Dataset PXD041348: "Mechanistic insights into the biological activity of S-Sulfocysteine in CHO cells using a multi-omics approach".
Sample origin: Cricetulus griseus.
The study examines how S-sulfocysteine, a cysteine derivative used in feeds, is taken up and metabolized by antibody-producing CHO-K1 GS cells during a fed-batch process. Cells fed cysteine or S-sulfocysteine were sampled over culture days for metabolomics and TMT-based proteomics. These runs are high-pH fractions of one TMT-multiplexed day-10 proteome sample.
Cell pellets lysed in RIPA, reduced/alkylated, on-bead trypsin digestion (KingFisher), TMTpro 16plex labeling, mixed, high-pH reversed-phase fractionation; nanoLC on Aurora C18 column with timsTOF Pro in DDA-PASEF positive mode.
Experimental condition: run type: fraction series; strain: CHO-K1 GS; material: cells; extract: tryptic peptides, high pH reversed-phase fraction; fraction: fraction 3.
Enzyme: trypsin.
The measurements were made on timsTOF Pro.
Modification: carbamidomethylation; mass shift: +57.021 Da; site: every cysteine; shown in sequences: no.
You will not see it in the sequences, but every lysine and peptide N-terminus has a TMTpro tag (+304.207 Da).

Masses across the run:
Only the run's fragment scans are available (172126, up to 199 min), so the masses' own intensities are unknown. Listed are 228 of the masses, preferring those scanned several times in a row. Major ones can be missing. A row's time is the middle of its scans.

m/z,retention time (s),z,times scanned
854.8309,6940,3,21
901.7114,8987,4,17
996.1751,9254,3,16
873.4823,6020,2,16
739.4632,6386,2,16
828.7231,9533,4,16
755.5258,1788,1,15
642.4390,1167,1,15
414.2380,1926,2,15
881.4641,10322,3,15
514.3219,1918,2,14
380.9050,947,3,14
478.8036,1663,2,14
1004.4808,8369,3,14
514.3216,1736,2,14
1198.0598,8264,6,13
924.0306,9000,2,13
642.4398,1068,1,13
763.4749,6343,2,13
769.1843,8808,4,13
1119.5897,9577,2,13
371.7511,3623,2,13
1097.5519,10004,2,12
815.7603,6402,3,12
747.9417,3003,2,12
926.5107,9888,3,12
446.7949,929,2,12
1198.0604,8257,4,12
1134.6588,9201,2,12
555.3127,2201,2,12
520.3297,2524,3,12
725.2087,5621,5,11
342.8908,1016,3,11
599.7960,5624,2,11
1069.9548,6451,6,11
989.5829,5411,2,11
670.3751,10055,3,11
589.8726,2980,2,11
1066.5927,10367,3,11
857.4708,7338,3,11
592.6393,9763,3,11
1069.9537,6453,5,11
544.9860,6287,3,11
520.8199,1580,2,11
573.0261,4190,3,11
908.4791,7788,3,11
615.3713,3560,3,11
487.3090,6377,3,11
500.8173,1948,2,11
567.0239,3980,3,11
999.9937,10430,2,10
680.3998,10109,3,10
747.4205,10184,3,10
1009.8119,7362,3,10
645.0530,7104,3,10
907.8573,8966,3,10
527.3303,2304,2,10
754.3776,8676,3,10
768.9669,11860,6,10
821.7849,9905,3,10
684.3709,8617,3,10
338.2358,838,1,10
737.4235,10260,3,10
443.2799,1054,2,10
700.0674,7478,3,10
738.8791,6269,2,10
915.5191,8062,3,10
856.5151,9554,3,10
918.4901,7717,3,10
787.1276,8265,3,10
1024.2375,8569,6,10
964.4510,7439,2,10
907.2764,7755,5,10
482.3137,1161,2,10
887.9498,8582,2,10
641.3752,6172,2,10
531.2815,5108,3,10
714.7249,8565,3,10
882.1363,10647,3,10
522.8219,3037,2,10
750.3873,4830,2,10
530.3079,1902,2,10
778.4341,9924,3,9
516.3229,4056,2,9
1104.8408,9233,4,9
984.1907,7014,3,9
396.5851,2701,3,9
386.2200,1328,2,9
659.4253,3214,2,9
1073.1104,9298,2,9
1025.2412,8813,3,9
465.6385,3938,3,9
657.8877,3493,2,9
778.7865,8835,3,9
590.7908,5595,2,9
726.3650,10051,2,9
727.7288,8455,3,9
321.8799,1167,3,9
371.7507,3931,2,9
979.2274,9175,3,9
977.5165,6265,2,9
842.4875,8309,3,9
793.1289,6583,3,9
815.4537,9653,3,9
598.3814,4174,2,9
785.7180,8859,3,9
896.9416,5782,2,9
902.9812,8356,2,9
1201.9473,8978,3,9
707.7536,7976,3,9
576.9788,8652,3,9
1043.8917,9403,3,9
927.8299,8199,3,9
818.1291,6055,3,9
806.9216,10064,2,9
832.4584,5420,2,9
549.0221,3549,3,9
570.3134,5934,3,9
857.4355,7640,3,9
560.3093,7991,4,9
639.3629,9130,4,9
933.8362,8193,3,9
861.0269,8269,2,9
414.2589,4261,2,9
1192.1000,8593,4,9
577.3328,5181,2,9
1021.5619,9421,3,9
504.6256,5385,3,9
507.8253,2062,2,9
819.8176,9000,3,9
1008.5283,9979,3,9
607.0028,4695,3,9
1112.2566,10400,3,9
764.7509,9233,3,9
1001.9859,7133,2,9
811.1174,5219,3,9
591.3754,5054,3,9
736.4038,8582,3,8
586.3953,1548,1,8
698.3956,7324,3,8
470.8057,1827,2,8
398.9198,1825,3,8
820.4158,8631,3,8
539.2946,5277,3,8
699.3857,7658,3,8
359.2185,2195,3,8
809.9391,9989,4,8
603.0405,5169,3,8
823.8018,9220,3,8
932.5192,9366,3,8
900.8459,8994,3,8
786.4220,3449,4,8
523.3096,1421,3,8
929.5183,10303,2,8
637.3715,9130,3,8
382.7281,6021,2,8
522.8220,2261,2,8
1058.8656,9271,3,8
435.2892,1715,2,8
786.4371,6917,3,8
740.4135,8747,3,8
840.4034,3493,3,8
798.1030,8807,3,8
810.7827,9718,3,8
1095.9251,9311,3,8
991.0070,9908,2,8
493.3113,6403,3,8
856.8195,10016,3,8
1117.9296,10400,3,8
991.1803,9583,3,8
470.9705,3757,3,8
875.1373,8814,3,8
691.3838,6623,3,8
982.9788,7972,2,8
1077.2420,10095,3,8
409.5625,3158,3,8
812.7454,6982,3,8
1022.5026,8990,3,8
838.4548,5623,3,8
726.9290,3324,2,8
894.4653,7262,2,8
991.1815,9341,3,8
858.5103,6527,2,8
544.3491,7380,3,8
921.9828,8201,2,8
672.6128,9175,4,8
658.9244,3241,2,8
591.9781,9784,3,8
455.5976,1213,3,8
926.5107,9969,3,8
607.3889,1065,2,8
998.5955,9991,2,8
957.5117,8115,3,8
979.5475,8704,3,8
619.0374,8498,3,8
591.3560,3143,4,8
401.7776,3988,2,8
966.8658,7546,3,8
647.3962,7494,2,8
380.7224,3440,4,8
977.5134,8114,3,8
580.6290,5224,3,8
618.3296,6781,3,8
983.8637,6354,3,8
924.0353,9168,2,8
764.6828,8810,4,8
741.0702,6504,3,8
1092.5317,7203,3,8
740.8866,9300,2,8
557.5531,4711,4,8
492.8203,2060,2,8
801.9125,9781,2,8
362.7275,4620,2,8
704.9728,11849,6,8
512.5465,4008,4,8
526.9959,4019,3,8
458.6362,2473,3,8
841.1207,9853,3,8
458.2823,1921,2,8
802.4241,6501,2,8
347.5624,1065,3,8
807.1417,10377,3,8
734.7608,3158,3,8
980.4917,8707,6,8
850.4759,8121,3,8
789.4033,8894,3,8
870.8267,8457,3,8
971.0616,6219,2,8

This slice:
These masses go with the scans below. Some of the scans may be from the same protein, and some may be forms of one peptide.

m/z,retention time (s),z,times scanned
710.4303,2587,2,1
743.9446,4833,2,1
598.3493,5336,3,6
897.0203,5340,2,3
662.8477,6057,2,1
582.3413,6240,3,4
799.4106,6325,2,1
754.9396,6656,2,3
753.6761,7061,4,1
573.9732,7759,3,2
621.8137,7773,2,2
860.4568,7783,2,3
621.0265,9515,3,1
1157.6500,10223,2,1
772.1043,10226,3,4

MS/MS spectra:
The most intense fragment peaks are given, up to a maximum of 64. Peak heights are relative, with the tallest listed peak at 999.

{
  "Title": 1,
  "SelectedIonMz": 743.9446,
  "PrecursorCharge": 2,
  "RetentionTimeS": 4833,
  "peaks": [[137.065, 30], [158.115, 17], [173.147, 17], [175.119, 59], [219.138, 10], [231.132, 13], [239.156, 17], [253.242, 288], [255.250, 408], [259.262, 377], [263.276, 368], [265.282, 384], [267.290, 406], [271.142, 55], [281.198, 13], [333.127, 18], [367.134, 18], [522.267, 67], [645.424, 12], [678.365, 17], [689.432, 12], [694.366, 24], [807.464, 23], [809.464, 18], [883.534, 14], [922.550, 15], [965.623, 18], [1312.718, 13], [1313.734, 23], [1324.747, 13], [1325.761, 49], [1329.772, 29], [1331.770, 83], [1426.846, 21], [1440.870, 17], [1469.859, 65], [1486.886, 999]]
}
Putative peptide: IKDAFER
Confidence in the match: 90%
Protein: 6-phosphogluconate dehydrogenase, decarboxylating (Pgd, A0A8C2LHM0)
Interpreted peaks: 175.119 -> y1; 522.267 -> y4; 965.623 -> b3; 1486.886 -> p

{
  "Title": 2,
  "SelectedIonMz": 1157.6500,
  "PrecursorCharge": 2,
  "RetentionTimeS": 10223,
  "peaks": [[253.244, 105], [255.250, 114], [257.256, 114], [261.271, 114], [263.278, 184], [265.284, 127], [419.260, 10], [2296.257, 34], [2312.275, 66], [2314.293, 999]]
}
Putative peptide: NPELQNLLLDDFFK
Confidence in the match: 60%
Protein: 6-phosphogluconate dehydrogenase, decarboxylating (Pgd, A0A8C2LHM0), if the peptide is right
Interpreted peaks: 419.260 -> b1; 2314.293 -> p

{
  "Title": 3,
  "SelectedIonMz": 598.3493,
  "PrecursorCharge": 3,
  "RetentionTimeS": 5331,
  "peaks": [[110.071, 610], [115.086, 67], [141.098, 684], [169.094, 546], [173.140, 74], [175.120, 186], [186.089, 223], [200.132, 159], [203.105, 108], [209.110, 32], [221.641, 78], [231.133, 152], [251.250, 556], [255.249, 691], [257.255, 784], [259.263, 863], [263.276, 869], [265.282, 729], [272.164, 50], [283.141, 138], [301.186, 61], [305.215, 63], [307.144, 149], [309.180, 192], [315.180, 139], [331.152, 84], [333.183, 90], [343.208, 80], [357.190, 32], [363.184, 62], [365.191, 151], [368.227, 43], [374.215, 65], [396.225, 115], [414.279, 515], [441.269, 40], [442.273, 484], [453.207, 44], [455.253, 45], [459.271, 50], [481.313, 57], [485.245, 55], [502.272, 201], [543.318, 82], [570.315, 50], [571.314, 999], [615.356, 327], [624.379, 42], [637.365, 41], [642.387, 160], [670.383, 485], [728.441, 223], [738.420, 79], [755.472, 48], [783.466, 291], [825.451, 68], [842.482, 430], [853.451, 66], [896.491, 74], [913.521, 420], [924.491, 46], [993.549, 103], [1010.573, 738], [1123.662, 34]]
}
Putative peptide: HEVLPANLIQAQR
Confidence in the match: 99%
Protein: 6-phosphogluconate dehydrogenase, decarboxylating (Pgd, A0A8C2LHM0)
Interpreted peaks: 110.071 -> H immonium; 175.120 -> y1; 186.089 -> AN internal; 221.641 -> b1^2+; 283.141 -> PAN internal; 305.215 -> whole tag; 357.190 -> y3-NH3; 374.215 -> y3; 396.225 -> LPAN internal; 414.279 -> a1; 442.273 -> b1; 485.245 -> y4-NH3; 502.272 -> y4; 543.318 -> a2; 571.314 -> b2; 615.356 -> y5; 637.365 -> PANLIQ internal; 642.387 -> a3; 670.383 -> b3; 728.441 -> y6; 755.472 -> a4; 783.466 -> b4; 825.451 -> y7-NH3; 842.482 -> y7; 896.491 -> y8-NH3; 913.521 -> y8; 993.549 -> y9-NH3; 1010.573 -> y9; 1123.662 -> y10

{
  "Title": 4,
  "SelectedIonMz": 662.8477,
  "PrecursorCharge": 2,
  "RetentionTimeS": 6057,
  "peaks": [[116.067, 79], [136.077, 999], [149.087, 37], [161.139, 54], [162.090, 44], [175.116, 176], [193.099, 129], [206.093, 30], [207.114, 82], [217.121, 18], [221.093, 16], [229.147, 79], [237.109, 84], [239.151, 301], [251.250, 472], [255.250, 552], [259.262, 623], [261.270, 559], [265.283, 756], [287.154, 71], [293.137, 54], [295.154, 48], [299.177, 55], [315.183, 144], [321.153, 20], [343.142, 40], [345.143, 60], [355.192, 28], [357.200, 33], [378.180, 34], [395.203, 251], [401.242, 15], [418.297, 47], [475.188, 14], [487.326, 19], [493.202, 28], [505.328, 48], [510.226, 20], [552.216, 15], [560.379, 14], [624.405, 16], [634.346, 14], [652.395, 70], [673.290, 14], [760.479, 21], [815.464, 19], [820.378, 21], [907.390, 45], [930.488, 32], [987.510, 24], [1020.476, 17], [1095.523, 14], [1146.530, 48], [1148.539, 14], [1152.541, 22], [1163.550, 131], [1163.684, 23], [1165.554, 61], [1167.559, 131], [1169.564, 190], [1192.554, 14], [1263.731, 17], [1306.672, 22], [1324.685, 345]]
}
Putative peptide: LSFYDGYR
Confidence in the match: 95%
Protein: 6-phosphogluconate dehydrogenase, decarboxylating (Pgd, A0A8C2LHM0)
Interpreted peaks: 136.077 -> Y immonium; 175.116 -> y1; 321.153 -> y2-NH3; 378.180 -> y3-NH3; 395.203 -> y3; 418.297 -> b1; 487.326 -> b2-H2O; 493.202 -> y4-NH3; 505.328 -> b2; 510.226 -> y4; 624.405 -> a3; 652.395 -> b3; 673.290 -> y5; 815.464 -> b4; 907.390 -> y7; 930.488 -> b5; 987.510 -> b6; 1324.685 -> p

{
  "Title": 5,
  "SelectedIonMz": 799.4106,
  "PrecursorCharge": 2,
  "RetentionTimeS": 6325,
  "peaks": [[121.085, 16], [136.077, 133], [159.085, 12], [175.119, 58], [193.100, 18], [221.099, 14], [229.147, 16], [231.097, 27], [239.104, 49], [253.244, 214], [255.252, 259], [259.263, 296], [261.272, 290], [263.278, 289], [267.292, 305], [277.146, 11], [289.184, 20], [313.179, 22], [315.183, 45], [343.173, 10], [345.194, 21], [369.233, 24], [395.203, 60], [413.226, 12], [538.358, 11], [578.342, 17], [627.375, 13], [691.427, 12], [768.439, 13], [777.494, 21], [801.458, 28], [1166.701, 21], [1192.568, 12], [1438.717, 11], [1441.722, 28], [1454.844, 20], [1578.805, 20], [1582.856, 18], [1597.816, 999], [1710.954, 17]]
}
Against scan 4, the neutral mass is about 273.13 Da heavier. Recurring here: that scan's y1 and y3. Shifted by that mass: that scan's b1 to 691.427 (b4 here).
Putative peptide: TTALSFYDGYR
Confidence in the match: 80%
Protein: 6-phosphogluconate dehydrogenase, decarboxylating (Pgd, A0A8C2LHM0), if the peptide is right
Interpreted peaks: 136.077 -> Y immonium; 175.119 -> y1; 395.203 -> y3; 578.342 -> b3; 691.427 -> b4; 1192.568 -> y10; 1597.816 -> p

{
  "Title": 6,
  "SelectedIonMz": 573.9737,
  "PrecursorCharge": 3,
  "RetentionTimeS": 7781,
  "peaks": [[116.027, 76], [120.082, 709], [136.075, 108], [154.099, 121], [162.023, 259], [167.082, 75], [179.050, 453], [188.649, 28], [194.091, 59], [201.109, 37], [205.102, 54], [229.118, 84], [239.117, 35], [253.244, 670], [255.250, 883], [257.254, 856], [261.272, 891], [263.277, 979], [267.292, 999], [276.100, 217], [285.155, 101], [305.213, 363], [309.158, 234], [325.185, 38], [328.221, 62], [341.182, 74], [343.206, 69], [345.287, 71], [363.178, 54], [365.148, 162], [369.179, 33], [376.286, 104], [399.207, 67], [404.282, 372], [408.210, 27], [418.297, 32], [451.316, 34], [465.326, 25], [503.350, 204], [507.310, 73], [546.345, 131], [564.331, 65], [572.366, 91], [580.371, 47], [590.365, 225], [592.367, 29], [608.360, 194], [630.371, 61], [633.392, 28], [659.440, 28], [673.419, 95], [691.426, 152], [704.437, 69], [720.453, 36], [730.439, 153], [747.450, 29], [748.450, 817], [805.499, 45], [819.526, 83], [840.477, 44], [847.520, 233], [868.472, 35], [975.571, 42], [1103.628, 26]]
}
Putative peptide: VVSTGVQAGIPMPC
Confidence in the match: 99%
Protein: 6-phosphogluconate dehydrogenase, decarboxylating (Pgd, A0A8C2LHM0)
Interpreted peaks: 179.050 -> y1; 276.100 -> y2; 285.155 -> GVQ internal; 305.213 -> whole tag; 376.286 -> a1; 399.207 -> GIPM internal; 404.282 -> b1; 503.350 -> b2; 572.366 -> b3-H2O; 673.419 -> b4-H2O; 691.426 -> b4; 720.453 -> a5; 730.439 -> b5-H2O; 748.450 -> b5; 819.526 -> a6; 847.520 -> b6; 975.571 -> b7; 1103.628 -> b9

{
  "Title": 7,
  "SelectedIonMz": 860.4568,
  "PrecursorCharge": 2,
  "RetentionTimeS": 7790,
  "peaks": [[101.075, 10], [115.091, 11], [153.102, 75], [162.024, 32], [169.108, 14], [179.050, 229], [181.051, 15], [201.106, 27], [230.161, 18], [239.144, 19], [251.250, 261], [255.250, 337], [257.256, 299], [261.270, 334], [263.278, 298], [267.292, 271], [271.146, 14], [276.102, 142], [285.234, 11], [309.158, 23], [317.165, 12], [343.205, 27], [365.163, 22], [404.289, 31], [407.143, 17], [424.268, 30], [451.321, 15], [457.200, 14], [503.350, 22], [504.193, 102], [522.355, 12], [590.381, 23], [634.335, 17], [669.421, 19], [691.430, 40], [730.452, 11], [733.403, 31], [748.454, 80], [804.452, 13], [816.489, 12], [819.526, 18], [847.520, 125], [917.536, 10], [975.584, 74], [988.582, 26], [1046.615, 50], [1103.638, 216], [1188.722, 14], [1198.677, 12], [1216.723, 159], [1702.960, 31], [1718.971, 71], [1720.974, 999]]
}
Same neutral mass as scan 6, in a different charge state and at about the same time. Shared peaks include that scan's b2, b4, b5, b6, b7, b9, y1 and y2.
Putative peptide: VVSTGVQAGIPMPC
Confidence in the match: 99%
Protein: 6-phosphogluconate dehydrogenase, decarboxylating (Pgd, A0A8C2LHM0)
Interpreted peaks: 179.050 -> y1; 276.102 -> y2; 404.289 -> b1; 407.143 -> y3; 503.350 -> b2; 504.193 -> y4; 590.381 -> b3; 691.430 -> b4; 730.452 -> b5-H2O; 748.454 -> b5; 819.526 -> a6; 847.520 -> b6; 975.584 -> b7; 1046.615 -> b8; 1103.638 -> b9; 1188.722 -> a10; 1216.723 -> b10

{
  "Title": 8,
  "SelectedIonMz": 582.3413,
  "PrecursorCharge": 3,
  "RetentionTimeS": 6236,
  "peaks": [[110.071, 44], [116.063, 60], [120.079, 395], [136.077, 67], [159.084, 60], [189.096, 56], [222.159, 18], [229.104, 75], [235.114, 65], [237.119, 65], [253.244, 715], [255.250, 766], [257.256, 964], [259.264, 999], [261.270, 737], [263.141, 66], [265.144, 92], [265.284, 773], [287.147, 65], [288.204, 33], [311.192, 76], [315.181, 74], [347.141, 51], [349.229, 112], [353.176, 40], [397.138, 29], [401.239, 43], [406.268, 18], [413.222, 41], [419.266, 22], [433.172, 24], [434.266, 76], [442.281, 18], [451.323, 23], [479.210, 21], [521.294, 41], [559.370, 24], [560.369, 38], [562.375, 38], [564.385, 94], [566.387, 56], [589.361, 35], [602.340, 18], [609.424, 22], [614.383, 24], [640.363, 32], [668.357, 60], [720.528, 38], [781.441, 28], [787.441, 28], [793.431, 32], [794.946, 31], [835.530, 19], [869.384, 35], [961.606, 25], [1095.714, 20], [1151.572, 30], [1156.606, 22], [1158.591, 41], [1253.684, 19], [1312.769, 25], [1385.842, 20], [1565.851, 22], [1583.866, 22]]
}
Putative peptide: ESFLEDIRK
Confidence in the match: 90%
Protein: 6-phosphogluconate dehydrogenase, decarboxylating (Pgd, A0A8C2LHM0)
Interpreted peaks: 120.079 -> F immonium; 451.323 -> y1; 521.294 -> b2; 640.363 -> a3; 668.357 -> b3; 781.441 -> b4; 835.530 -> y4

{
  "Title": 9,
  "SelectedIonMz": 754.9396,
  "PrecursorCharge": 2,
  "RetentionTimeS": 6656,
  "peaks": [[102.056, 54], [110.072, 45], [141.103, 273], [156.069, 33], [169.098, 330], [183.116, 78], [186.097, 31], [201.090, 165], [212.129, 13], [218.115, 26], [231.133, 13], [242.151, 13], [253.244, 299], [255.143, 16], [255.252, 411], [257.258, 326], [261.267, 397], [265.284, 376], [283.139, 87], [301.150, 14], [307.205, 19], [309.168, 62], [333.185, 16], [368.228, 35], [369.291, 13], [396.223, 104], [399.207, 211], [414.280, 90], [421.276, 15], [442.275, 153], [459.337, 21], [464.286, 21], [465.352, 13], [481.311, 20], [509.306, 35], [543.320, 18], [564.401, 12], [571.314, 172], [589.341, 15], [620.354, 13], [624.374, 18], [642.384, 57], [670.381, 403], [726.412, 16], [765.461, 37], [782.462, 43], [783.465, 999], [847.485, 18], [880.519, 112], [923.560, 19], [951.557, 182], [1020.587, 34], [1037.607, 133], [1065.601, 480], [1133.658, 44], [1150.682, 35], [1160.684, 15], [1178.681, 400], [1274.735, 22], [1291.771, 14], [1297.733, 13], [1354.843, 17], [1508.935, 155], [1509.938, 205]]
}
Compared with scan 3, the neutral mass is about 284.16 Da lighter. The peaks in common include scan 3's b1, b2, b3 and b4. Moved by the same mass: that scan's y4 to 218.115 (y2 here), y9 to 726.412 (y7 here).
Putative peptide: HEVLPANLIQA
Confidence in the match: 99%
Protein: 6-phosphogluconate dehydrogenase, decarboxylating (Pgd, A0A8C2LHM0)
Interpreted peaks: 102.056 -> E immonium; 110.072 -> H immonium; 141.103 -> PA-CO internal; 169.098 -> PA internal; 201.090 -> y2-NH3; 218.115 -> y2; 242.151 -> IQ internal; 283.139 -> PAN internal; 396.223 -> LPAN internal; 414.280 -> a1; 442.275 -> b1; 509.306 -> PANLI internal; 543.320 -> a2; 571.314 -> b2; 642.384 -> a3; 670.381 -> b3; 726.412 -> y7; 765.461 -> b4-H2O; 783.465 -> b4; 880.519 -> b5; 923.560 -> a6; 951.557 -> b6; 1037.607 -> a7; 1065.601 -> b7; 1150.682 -> a8; 1160.684 -> b8-H2O; 1178.681 -> b8; 1274.735 -> b9-NH3; 1291.771 -> b9

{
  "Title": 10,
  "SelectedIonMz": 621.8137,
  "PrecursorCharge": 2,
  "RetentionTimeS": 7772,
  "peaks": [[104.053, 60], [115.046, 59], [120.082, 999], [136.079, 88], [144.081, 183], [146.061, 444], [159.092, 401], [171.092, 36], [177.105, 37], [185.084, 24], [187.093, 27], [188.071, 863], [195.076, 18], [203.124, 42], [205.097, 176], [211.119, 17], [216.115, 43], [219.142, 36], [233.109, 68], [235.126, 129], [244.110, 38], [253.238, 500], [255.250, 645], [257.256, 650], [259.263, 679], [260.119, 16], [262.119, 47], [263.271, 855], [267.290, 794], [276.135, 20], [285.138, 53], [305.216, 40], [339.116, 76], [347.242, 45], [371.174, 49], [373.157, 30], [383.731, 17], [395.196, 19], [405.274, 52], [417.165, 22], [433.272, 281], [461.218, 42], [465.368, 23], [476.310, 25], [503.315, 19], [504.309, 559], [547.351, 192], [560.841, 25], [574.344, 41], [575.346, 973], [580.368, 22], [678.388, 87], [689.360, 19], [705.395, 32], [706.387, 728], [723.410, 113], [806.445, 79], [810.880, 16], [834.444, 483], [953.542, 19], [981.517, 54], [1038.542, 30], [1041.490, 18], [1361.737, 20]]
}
Putative peptide: QAAMQFGW
Confidence in the match: 99%
Protein: 6-phosphogluconate dehydrogenase, decarboxylating (Pgd, A0A8C2LHM0)
Interpreted peaks: 104.053 -> M immonium; 120.082 -> F immonium; 159.092 -> W immonium; 205.097 -> y1; 244.110 -> y2-H2O; 262.119 -> y2; 276.135 -> QF internal; 305.216 -> whole tag; 405.274 -> a1; 433.272 -> b1; 476.310 -> a2; 504.309 -> b2; 547.351 -> a3; 575.346 -> b3; 678.388 -> a4; 689.360 -> b4-NH3; 706.387 -> b4; 806.445 -> a5; 834.444 -> b5; 981.517 -> b6; 1038.542 -> b7

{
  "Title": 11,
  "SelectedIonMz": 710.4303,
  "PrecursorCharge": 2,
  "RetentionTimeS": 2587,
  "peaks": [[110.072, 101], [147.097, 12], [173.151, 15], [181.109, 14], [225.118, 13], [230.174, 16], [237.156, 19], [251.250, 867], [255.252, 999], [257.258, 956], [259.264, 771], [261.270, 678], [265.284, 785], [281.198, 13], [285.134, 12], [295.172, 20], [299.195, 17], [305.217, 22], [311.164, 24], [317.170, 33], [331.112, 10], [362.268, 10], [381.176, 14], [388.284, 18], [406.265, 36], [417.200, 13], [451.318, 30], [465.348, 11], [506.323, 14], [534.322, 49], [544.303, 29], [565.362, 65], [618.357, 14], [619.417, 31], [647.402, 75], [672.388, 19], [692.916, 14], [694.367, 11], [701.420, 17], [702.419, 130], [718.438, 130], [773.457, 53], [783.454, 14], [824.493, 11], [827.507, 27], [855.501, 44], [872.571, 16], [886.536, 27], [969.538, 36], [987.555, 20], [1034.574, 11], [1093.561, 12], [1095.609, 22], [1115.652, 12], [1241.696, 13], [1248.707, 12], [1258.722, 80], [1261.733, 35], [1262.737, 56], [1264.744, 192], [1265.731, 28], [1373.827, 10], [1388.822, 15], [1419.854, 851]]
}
Putative peptide: TQLAHNK
Confidence in the match: 90%
Protein: 6-phosphogluconate dehydrogenase, decarboxylating (Pgd, A0A8C2LHM0)
Interpreted peaks: 110.072 -> H immonium; 406.265 -> b1; 451.318 -> y1; 506.323 -> a2; 534.322 -> b2; 565.362 -> y2; 647.402 -> b3; 701.420 -> p-H2O^2+; 702.419 -> y3; 718.438 -> b4; 773.457 -> y4; 827.507 -> a5; 855.501 -> b5; 886.536 -> y5; 969.538 -> b6; 1419.854 -> p

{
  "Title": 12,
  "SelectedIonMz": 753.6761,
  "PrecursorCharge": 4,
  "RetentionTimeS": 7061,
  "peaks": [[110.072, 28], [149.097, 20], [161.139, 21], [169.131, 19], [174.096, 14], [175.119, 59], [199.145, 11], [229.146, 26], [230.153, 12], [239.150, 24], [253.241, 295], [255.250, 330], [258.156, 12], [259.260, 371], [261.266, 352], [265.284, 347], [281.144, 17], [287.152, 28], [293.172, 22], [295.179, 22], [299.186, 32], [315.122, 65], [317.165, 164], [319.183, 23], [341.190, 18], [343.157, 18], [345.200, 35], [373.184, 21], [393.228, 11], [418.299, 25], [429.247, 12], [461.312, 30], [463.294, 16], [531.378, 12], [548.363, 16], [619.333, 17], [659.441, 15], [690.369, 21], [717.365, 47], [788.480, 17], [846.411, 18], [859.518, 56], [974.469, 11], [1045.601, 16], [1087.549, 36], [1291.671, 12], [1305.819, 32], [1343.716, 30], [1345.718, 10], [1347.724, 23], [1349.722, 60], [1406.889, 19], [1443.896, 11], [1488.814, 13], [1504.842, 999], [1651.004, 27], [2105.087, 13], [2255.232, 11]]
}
Putative peptide: AAGDASQEMPVPFTPEVKPK
Confidence in the match: 90%
Protein: High mobility group nucleosome-binding domain-containing protein 5 isoform X2 (Hmgn5, A0A9J7GPD4)
Interpreted peaks: 548.363 -> y2; 619.333 -> b4; 690.369 -> b5; 1045.601 -> y13-NH3^2+; 1305.819 -> y6; 1406.889 -> y7; 1651.004 -> y9
Likely also present: ILQEAWVEGR, charge 2, m/z 752.92; its peaks: 175.119 -> y1; 531.378 -> b2; 659.441 -> b3; 717.365 -> y6; 788.480 -> b4; 859.518 -> b5; 974.469 -> y8; 1087.549 -> y9

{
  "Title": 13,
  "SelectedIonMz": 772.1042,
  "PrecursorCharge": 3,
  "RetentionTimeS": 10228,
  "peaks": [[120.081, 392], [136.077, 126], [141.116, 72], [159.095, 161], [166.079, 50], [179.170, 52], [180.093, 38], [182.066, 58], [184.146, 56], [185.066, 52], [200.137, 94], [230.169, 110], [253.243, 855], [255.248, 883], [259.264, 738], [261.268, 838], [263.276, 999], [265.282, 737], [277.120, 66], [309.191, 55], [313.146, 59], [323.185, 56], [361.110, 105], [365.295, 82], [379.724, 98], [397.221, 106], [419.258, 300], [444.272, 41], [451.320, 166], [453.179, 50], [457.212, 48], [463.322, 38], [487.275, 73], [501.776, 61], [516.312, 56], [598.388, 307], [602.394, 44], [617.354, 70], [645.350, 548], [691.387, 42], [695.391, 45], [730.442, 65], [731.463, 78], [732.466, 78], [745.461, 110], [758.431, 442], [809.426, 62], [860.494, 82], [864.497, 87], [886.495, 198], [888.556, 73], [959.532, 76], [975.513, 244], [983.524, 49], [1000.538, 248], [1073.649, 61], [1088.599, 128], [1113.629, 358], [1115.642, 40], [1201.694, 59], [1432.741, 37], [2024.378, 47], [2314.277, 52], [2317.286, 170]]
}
Putative peptide: NPELQNLLLDDFFK
Confidence in the match: 99%
Protein: 6-phosphogluconate dehydrogenase, decarboxylating (Pgd, A0A8C2LHM0)
Interpreted peaks: 120.081 -> F immonium; 419.258 -> b1; 451.320 -> y1; 516.312 -> b2; 598.388 -> y2; 617.354 -> a3; 645.350 -> b3; 730.442 -> a4; 745.461 -> y3; 758.431 -> b4; 860.494 -> y4; 886.495 -> b5; 975.513 -> y5; 983.524 -> b6-NH3; 1000.538 -> b6; 1088.599 -> y6; 1113.629 -> b7; 1201.694 -> y7

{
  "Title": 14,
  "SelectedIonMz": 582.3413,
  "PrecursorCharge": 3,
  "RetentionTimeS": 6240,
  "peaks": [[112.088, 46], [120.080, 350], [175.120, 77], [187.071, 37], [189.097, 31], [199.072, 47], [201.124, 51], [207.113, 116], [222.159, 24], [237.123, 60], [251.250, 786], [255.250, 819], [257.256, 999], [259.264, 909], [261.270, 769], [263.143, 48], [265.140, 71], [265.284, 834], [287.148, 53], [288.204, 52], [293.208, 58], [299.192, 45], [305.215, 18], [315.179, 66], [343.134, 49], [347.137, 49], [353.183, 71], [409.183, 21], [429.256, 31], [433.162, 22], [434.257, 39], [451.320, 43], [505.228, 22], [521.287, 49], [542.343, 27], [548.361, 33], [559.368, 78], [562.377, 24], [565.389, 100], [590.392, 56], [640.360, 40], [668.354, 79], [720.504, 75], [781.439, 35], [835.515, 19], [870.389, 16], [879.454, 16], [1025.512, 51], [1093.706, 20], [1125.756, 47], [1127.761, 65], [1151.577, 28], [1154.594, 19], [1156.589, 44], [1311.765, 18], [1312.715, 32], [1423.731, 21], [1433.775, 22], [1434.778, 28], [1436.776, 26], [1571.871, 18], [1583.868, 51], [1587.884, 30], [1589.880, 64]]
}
Same precursor as scan 8 and at about the same time. The peaks in common include that scan's b2, b3, b4 and y1.
Putative peptide: ESFLEDIRK
Confidence in the match: 90%
Protein: 6-phosphogluconate dehydrogenase, decarboxylating (Pgd, A0A8C2LHM0)
Interpreted peaks: 112.088 -> R-NH3 immonium; 120.080 -> F immonium; 305.215 -> whole tag; 434.257 -> b1; 451.320 -> y1; 521.287 -> b2; 590.392 -> y2-NH3; 640.360 -> a3; 668.354 -> b3; 720.504 -> y3; 781.439 -> b4; 1025.512 -> b6; 1311.765 -> y8

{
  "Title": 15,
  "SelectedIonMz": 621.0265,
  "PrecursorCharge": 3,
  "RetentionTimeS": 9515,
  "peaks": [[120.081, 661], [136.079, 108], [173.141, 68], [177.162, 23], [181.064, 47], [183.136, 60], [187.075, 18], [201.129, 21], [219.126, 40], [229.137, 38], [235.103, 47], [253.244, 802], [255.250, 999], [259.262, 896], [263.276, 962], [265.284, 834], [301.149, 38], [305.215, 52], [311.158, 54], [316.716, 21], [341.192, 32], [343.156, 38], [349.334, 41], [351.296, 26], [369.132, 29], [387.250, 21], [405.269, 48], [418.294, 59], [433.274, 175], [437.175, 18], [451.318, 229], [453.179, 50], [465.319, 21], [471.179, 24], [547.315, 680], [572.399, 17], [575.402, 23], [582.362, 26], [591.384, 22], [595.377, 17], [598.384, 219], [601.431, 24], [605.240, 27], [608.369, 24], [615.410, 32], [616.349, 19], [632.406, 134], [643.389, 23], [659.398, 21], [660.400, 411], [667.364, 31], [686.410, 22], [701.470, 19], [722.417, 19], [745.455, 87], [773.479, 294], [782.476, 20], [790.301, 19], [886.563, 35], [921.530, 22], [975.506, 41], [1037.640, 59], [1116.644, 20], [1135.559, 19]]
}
Against scan 13, this peptide measures about 453.23 Da lighter. The peaks in common include scan 13's y1, y2, y3 and y5. Moved by the same mass: that scan's b6 to 547.315 (b2 here), b7 to 660.400 (b3 here).
Putative peptide: QNLLLDDFFK
Confidence in the match: 99%
Protein: 6-phosphogluconate dehydrogenase, decarboxylating (Pgd, A0A8C2LHM0)
Interpreted peaks: 120.081 -> F immonium; 305.215 -> whole tag; 433.274 -> b1; 451.318 -> y1; 547.315 -> b2; 598.384 -> y2; 632.406 -> a3; 660.400 -> b3; 745.455 -> y3; 773.479 -> b4; 886.563 -> b5; 975.506 -> y5

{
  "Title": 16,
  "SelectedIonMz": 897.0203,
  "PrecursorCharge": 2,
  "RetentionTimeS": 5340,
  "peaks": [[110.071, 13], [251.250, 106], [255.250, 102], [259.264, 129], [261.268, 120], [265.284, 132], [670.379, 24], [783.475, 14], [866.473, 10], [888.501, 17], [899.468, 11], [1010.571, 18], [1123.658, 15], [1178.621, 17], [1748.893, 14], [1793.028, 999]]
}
Same neutral mass as scan 3, at another charge and at about the same time. The peaks in common include scan 3's b3, b4, y9 and y10.
Putative peptide: HEVLPANLIQAQR
Confidence in the match: 60%
Protein: 6-phosphogluconate dehydrogenase, decarboxylating (Pgd, A0A8C2LHM0), if the peptide is right
Interpreted peaks: 110.071 -> H immonium; 670.379 -> b3; 783.475 -> b4; 888.501 -> p-NH3^2+; 1010.571 -> y9; 1123.658 -> y10; 1793.028 -> p

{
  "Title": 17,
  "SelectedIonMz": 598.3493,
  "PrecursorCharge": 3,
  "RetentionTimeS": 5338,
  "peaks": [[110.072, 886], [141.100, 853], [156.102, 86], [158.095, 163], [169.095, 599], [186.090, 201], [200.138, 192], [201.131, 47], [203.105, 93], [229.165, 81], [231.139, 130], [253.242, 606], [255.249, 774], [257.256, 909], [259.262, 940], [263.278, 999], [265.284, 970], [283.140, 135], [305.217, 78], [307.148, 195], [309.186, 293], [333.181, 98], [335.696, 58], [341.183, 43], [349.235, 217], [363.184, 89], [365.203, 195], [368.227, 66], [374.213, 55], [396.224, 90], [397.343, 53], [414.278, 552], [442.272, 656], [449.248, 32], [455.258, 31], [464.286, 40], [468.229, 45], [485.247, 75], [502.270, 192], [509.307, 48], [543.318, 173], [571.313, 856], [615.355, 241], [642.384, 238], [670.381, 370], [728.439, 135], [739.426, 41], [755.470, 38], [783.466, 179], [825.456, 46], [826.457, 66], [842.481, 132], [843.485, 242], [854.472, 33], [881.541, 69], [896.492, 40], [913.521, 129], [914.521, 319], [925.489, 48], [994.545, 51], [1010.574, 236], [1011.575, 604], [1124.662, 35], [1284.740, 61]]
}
Same precursor as scan 3 and at about the same time. The peaks in common include scan 3's b4, y3, y4, y5, y6, y7, y8 and y9.
Putative peptide: HEVLPANLIQAQR
Confidence in the match: 99%
Protein: 6-phosphogluconate dehydrogenase, decarboxylating (Pgd, A0A8C2LHM0)
Interpreted peaks: 110.072 -> H immonium; 283.140 -> PAN internal; 335.696 -> b3^2+; 374.213 -> y3; 396.224 -> LPAN internal; 414.278 -> a1; 442.272 -> b1; 485.247 -> y4-NH3; 502.270 -> y4; 509.307 -> PANLI internal; 543.318 -> a2; 571.313 -> b2; 615.355 -> y5; 642.384 -> a3; 670.381 -> b3; 728.439 -> y6; 755.470 -> a4; 783.466 -> b4; 825.456 -> y7-NH3; 842.481 -> y7; 896.492 -> y8-NH3; 913.521 -> y8; 1010.574 -> y9

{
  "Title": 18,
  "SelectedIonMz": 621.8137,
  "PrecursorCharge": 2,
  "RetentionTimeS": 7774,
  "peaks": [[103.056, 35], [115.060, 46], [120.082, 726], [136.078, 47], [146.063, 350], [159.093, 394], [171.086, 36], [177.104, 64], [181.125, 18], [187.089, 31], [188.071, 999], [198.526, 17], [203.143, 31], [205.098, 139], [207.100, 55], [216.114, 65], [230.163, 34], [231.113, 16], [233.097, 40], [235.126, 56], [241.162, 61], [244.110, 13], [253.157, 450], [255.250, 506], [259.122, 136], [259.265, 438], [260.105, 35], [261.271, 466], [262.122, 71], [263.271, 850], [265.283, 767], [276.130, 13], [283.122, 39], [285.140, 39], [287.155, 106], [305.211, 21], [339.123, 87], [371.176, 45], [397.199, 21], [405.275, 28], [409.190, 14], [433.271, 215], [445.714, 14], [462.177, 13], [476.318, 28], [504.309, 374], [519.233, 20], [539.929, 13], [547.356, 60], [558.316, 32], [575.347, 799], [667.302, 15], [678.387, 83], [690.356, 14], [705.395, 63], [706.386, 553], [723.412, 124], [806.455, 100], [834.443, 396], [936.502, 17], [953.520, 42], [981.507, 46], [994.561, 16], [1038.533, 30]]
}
Same precursor as scan 10 and at about the same time. The peaks in common include that scan's b2, b3, b4, b5, b6, b7, y1 and y2.
Putative peptide: QAAMQFGW
Confidence in the match: 99%
Protein: 6-phosphogluconate dehydrogenase, decarboxylating (Pgd, A0A8C2LHM0)
Interpreted peaks: 120.082 -> F immonium; 159.093 -> W immonium; 205.098 -> y1; 262.122 -> y2; 305.211 -> whole tag; 405.275 -> a1; 409.190 -> y3; 433.271 -> b1; 476.318 -> a2; 504.309 -> b2; 519.233 -> y4-H2O; 547.356 -> a3; 558.316 -> b3-NH3; 575.347 -> b3; 678.387 -> a4; 706.386 -> b4; 806.455 -> a5; 834.443 -> b5; 953.520 -> a6; 981.507 -> b6; 1038.533 -> b7

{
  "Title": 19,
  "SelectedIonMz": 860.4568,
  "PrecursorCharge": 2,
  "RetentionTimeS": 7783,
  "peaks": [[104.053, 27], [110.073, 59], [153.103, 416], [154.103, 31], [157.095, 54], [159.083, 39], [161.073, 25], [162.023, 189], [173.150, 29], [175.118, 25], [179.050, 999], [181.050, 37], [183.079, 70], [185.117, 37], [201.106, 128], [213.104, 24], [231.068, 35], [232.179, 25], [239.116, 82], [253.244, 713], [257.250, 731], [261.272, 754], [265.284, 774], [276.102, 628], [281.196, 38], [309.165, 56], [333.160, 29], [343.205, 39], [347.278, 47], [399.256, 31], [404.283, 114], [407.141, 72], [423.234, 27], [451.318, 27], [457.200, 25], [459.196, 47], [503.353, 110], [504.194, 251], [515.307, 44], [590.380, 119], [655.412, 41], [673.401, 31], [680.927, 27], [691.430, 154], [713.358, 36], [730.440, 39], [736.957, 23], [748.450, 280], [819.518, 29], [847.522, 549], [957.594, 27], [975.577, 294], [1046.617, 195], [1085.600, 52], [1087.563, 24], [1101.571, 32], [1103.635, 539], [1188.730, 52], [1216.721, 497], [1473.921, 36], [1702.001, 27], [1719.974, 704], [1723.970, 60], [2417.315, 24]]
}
Same precursor as scan 7 and at about the same time. Recurring here: scan 7's b7, b8, b9, b10, y1, y2, y3 and y4.
Putative peptide: VVSTGVQAGIPMPC
Confidence in the match: 99%
Protein: 6-phosphogluconate dehydrogenase, decarboxylating (Pgd, A0A8C2LHM0)
Interpreted peaks: 104.053 -> M immonium; 179.050 -> y1; 276.102 -> y2; 404.283 -> b1; 407.141 -> y3; 503.353 -> b2; 504.194 -> y4; 590.380 -> b3; 691.430 -> b4; 730.440 -> b5-H2O; 748.450 -> b5; 847.522 -> b6; 975.577 -> b7; 1046.617 -> b8; 1103.635 -> b9; 1188.730 -> a10; 1216.721 -> b10

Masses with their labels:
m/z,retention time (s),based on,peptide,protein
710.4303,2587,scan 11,TQLAHNK,Pgd
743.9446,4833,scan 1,IKDAFER,Pgd
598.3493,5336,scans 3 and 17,HEVLPANLIQAQR,Pgd
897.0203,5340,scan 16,HEVLPANLIQAQR (uncertain),"Pgd, if the peptide is right"
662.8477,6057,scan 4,LSFYDGYR,Pgd
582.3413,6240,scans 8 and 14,ESFLEDIRK,Pgd
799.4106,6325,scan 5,TTALSFYDGYR (uncertain),"Pgd, if the peptide is right"
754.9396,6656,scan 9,HEVLPANLIQA,Pgd
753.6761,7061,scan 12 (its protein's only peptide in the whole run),AAGDASQEMPVPFTPEVKPK,Hmgn5 (rests on one peptide)
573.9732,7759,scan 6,VVSTGVQAGIPMPC,Pgd
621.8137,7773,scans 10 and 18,QAAMQFGW,Pgd
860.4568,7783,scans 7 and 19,VVSTGVQAGIPMPC,Pgd
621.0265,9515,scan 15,QNLLLDDFFK,Pgd
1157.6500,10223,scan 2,NPELQNLLLDDFFK (uncertain),"Pgd, if the peptide is right"
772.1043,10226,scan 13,NPELQNLLLDDFFK,Pgd

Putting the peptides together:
- Scans 1, 3, 4, 6, 7, 8, 9, 10, 11, 13, 14, 15, 17, 18 and 19: 10 peptides of 6-phosphogluconate dehydrogenase, decarboxylating (Pgd, A0A8C2LHM0). These scans cover residues 310-325, 344-351, 376-396, 409-422 and 427-447 of its 483 residues. Scans 2, 5 and 16 may belong here too.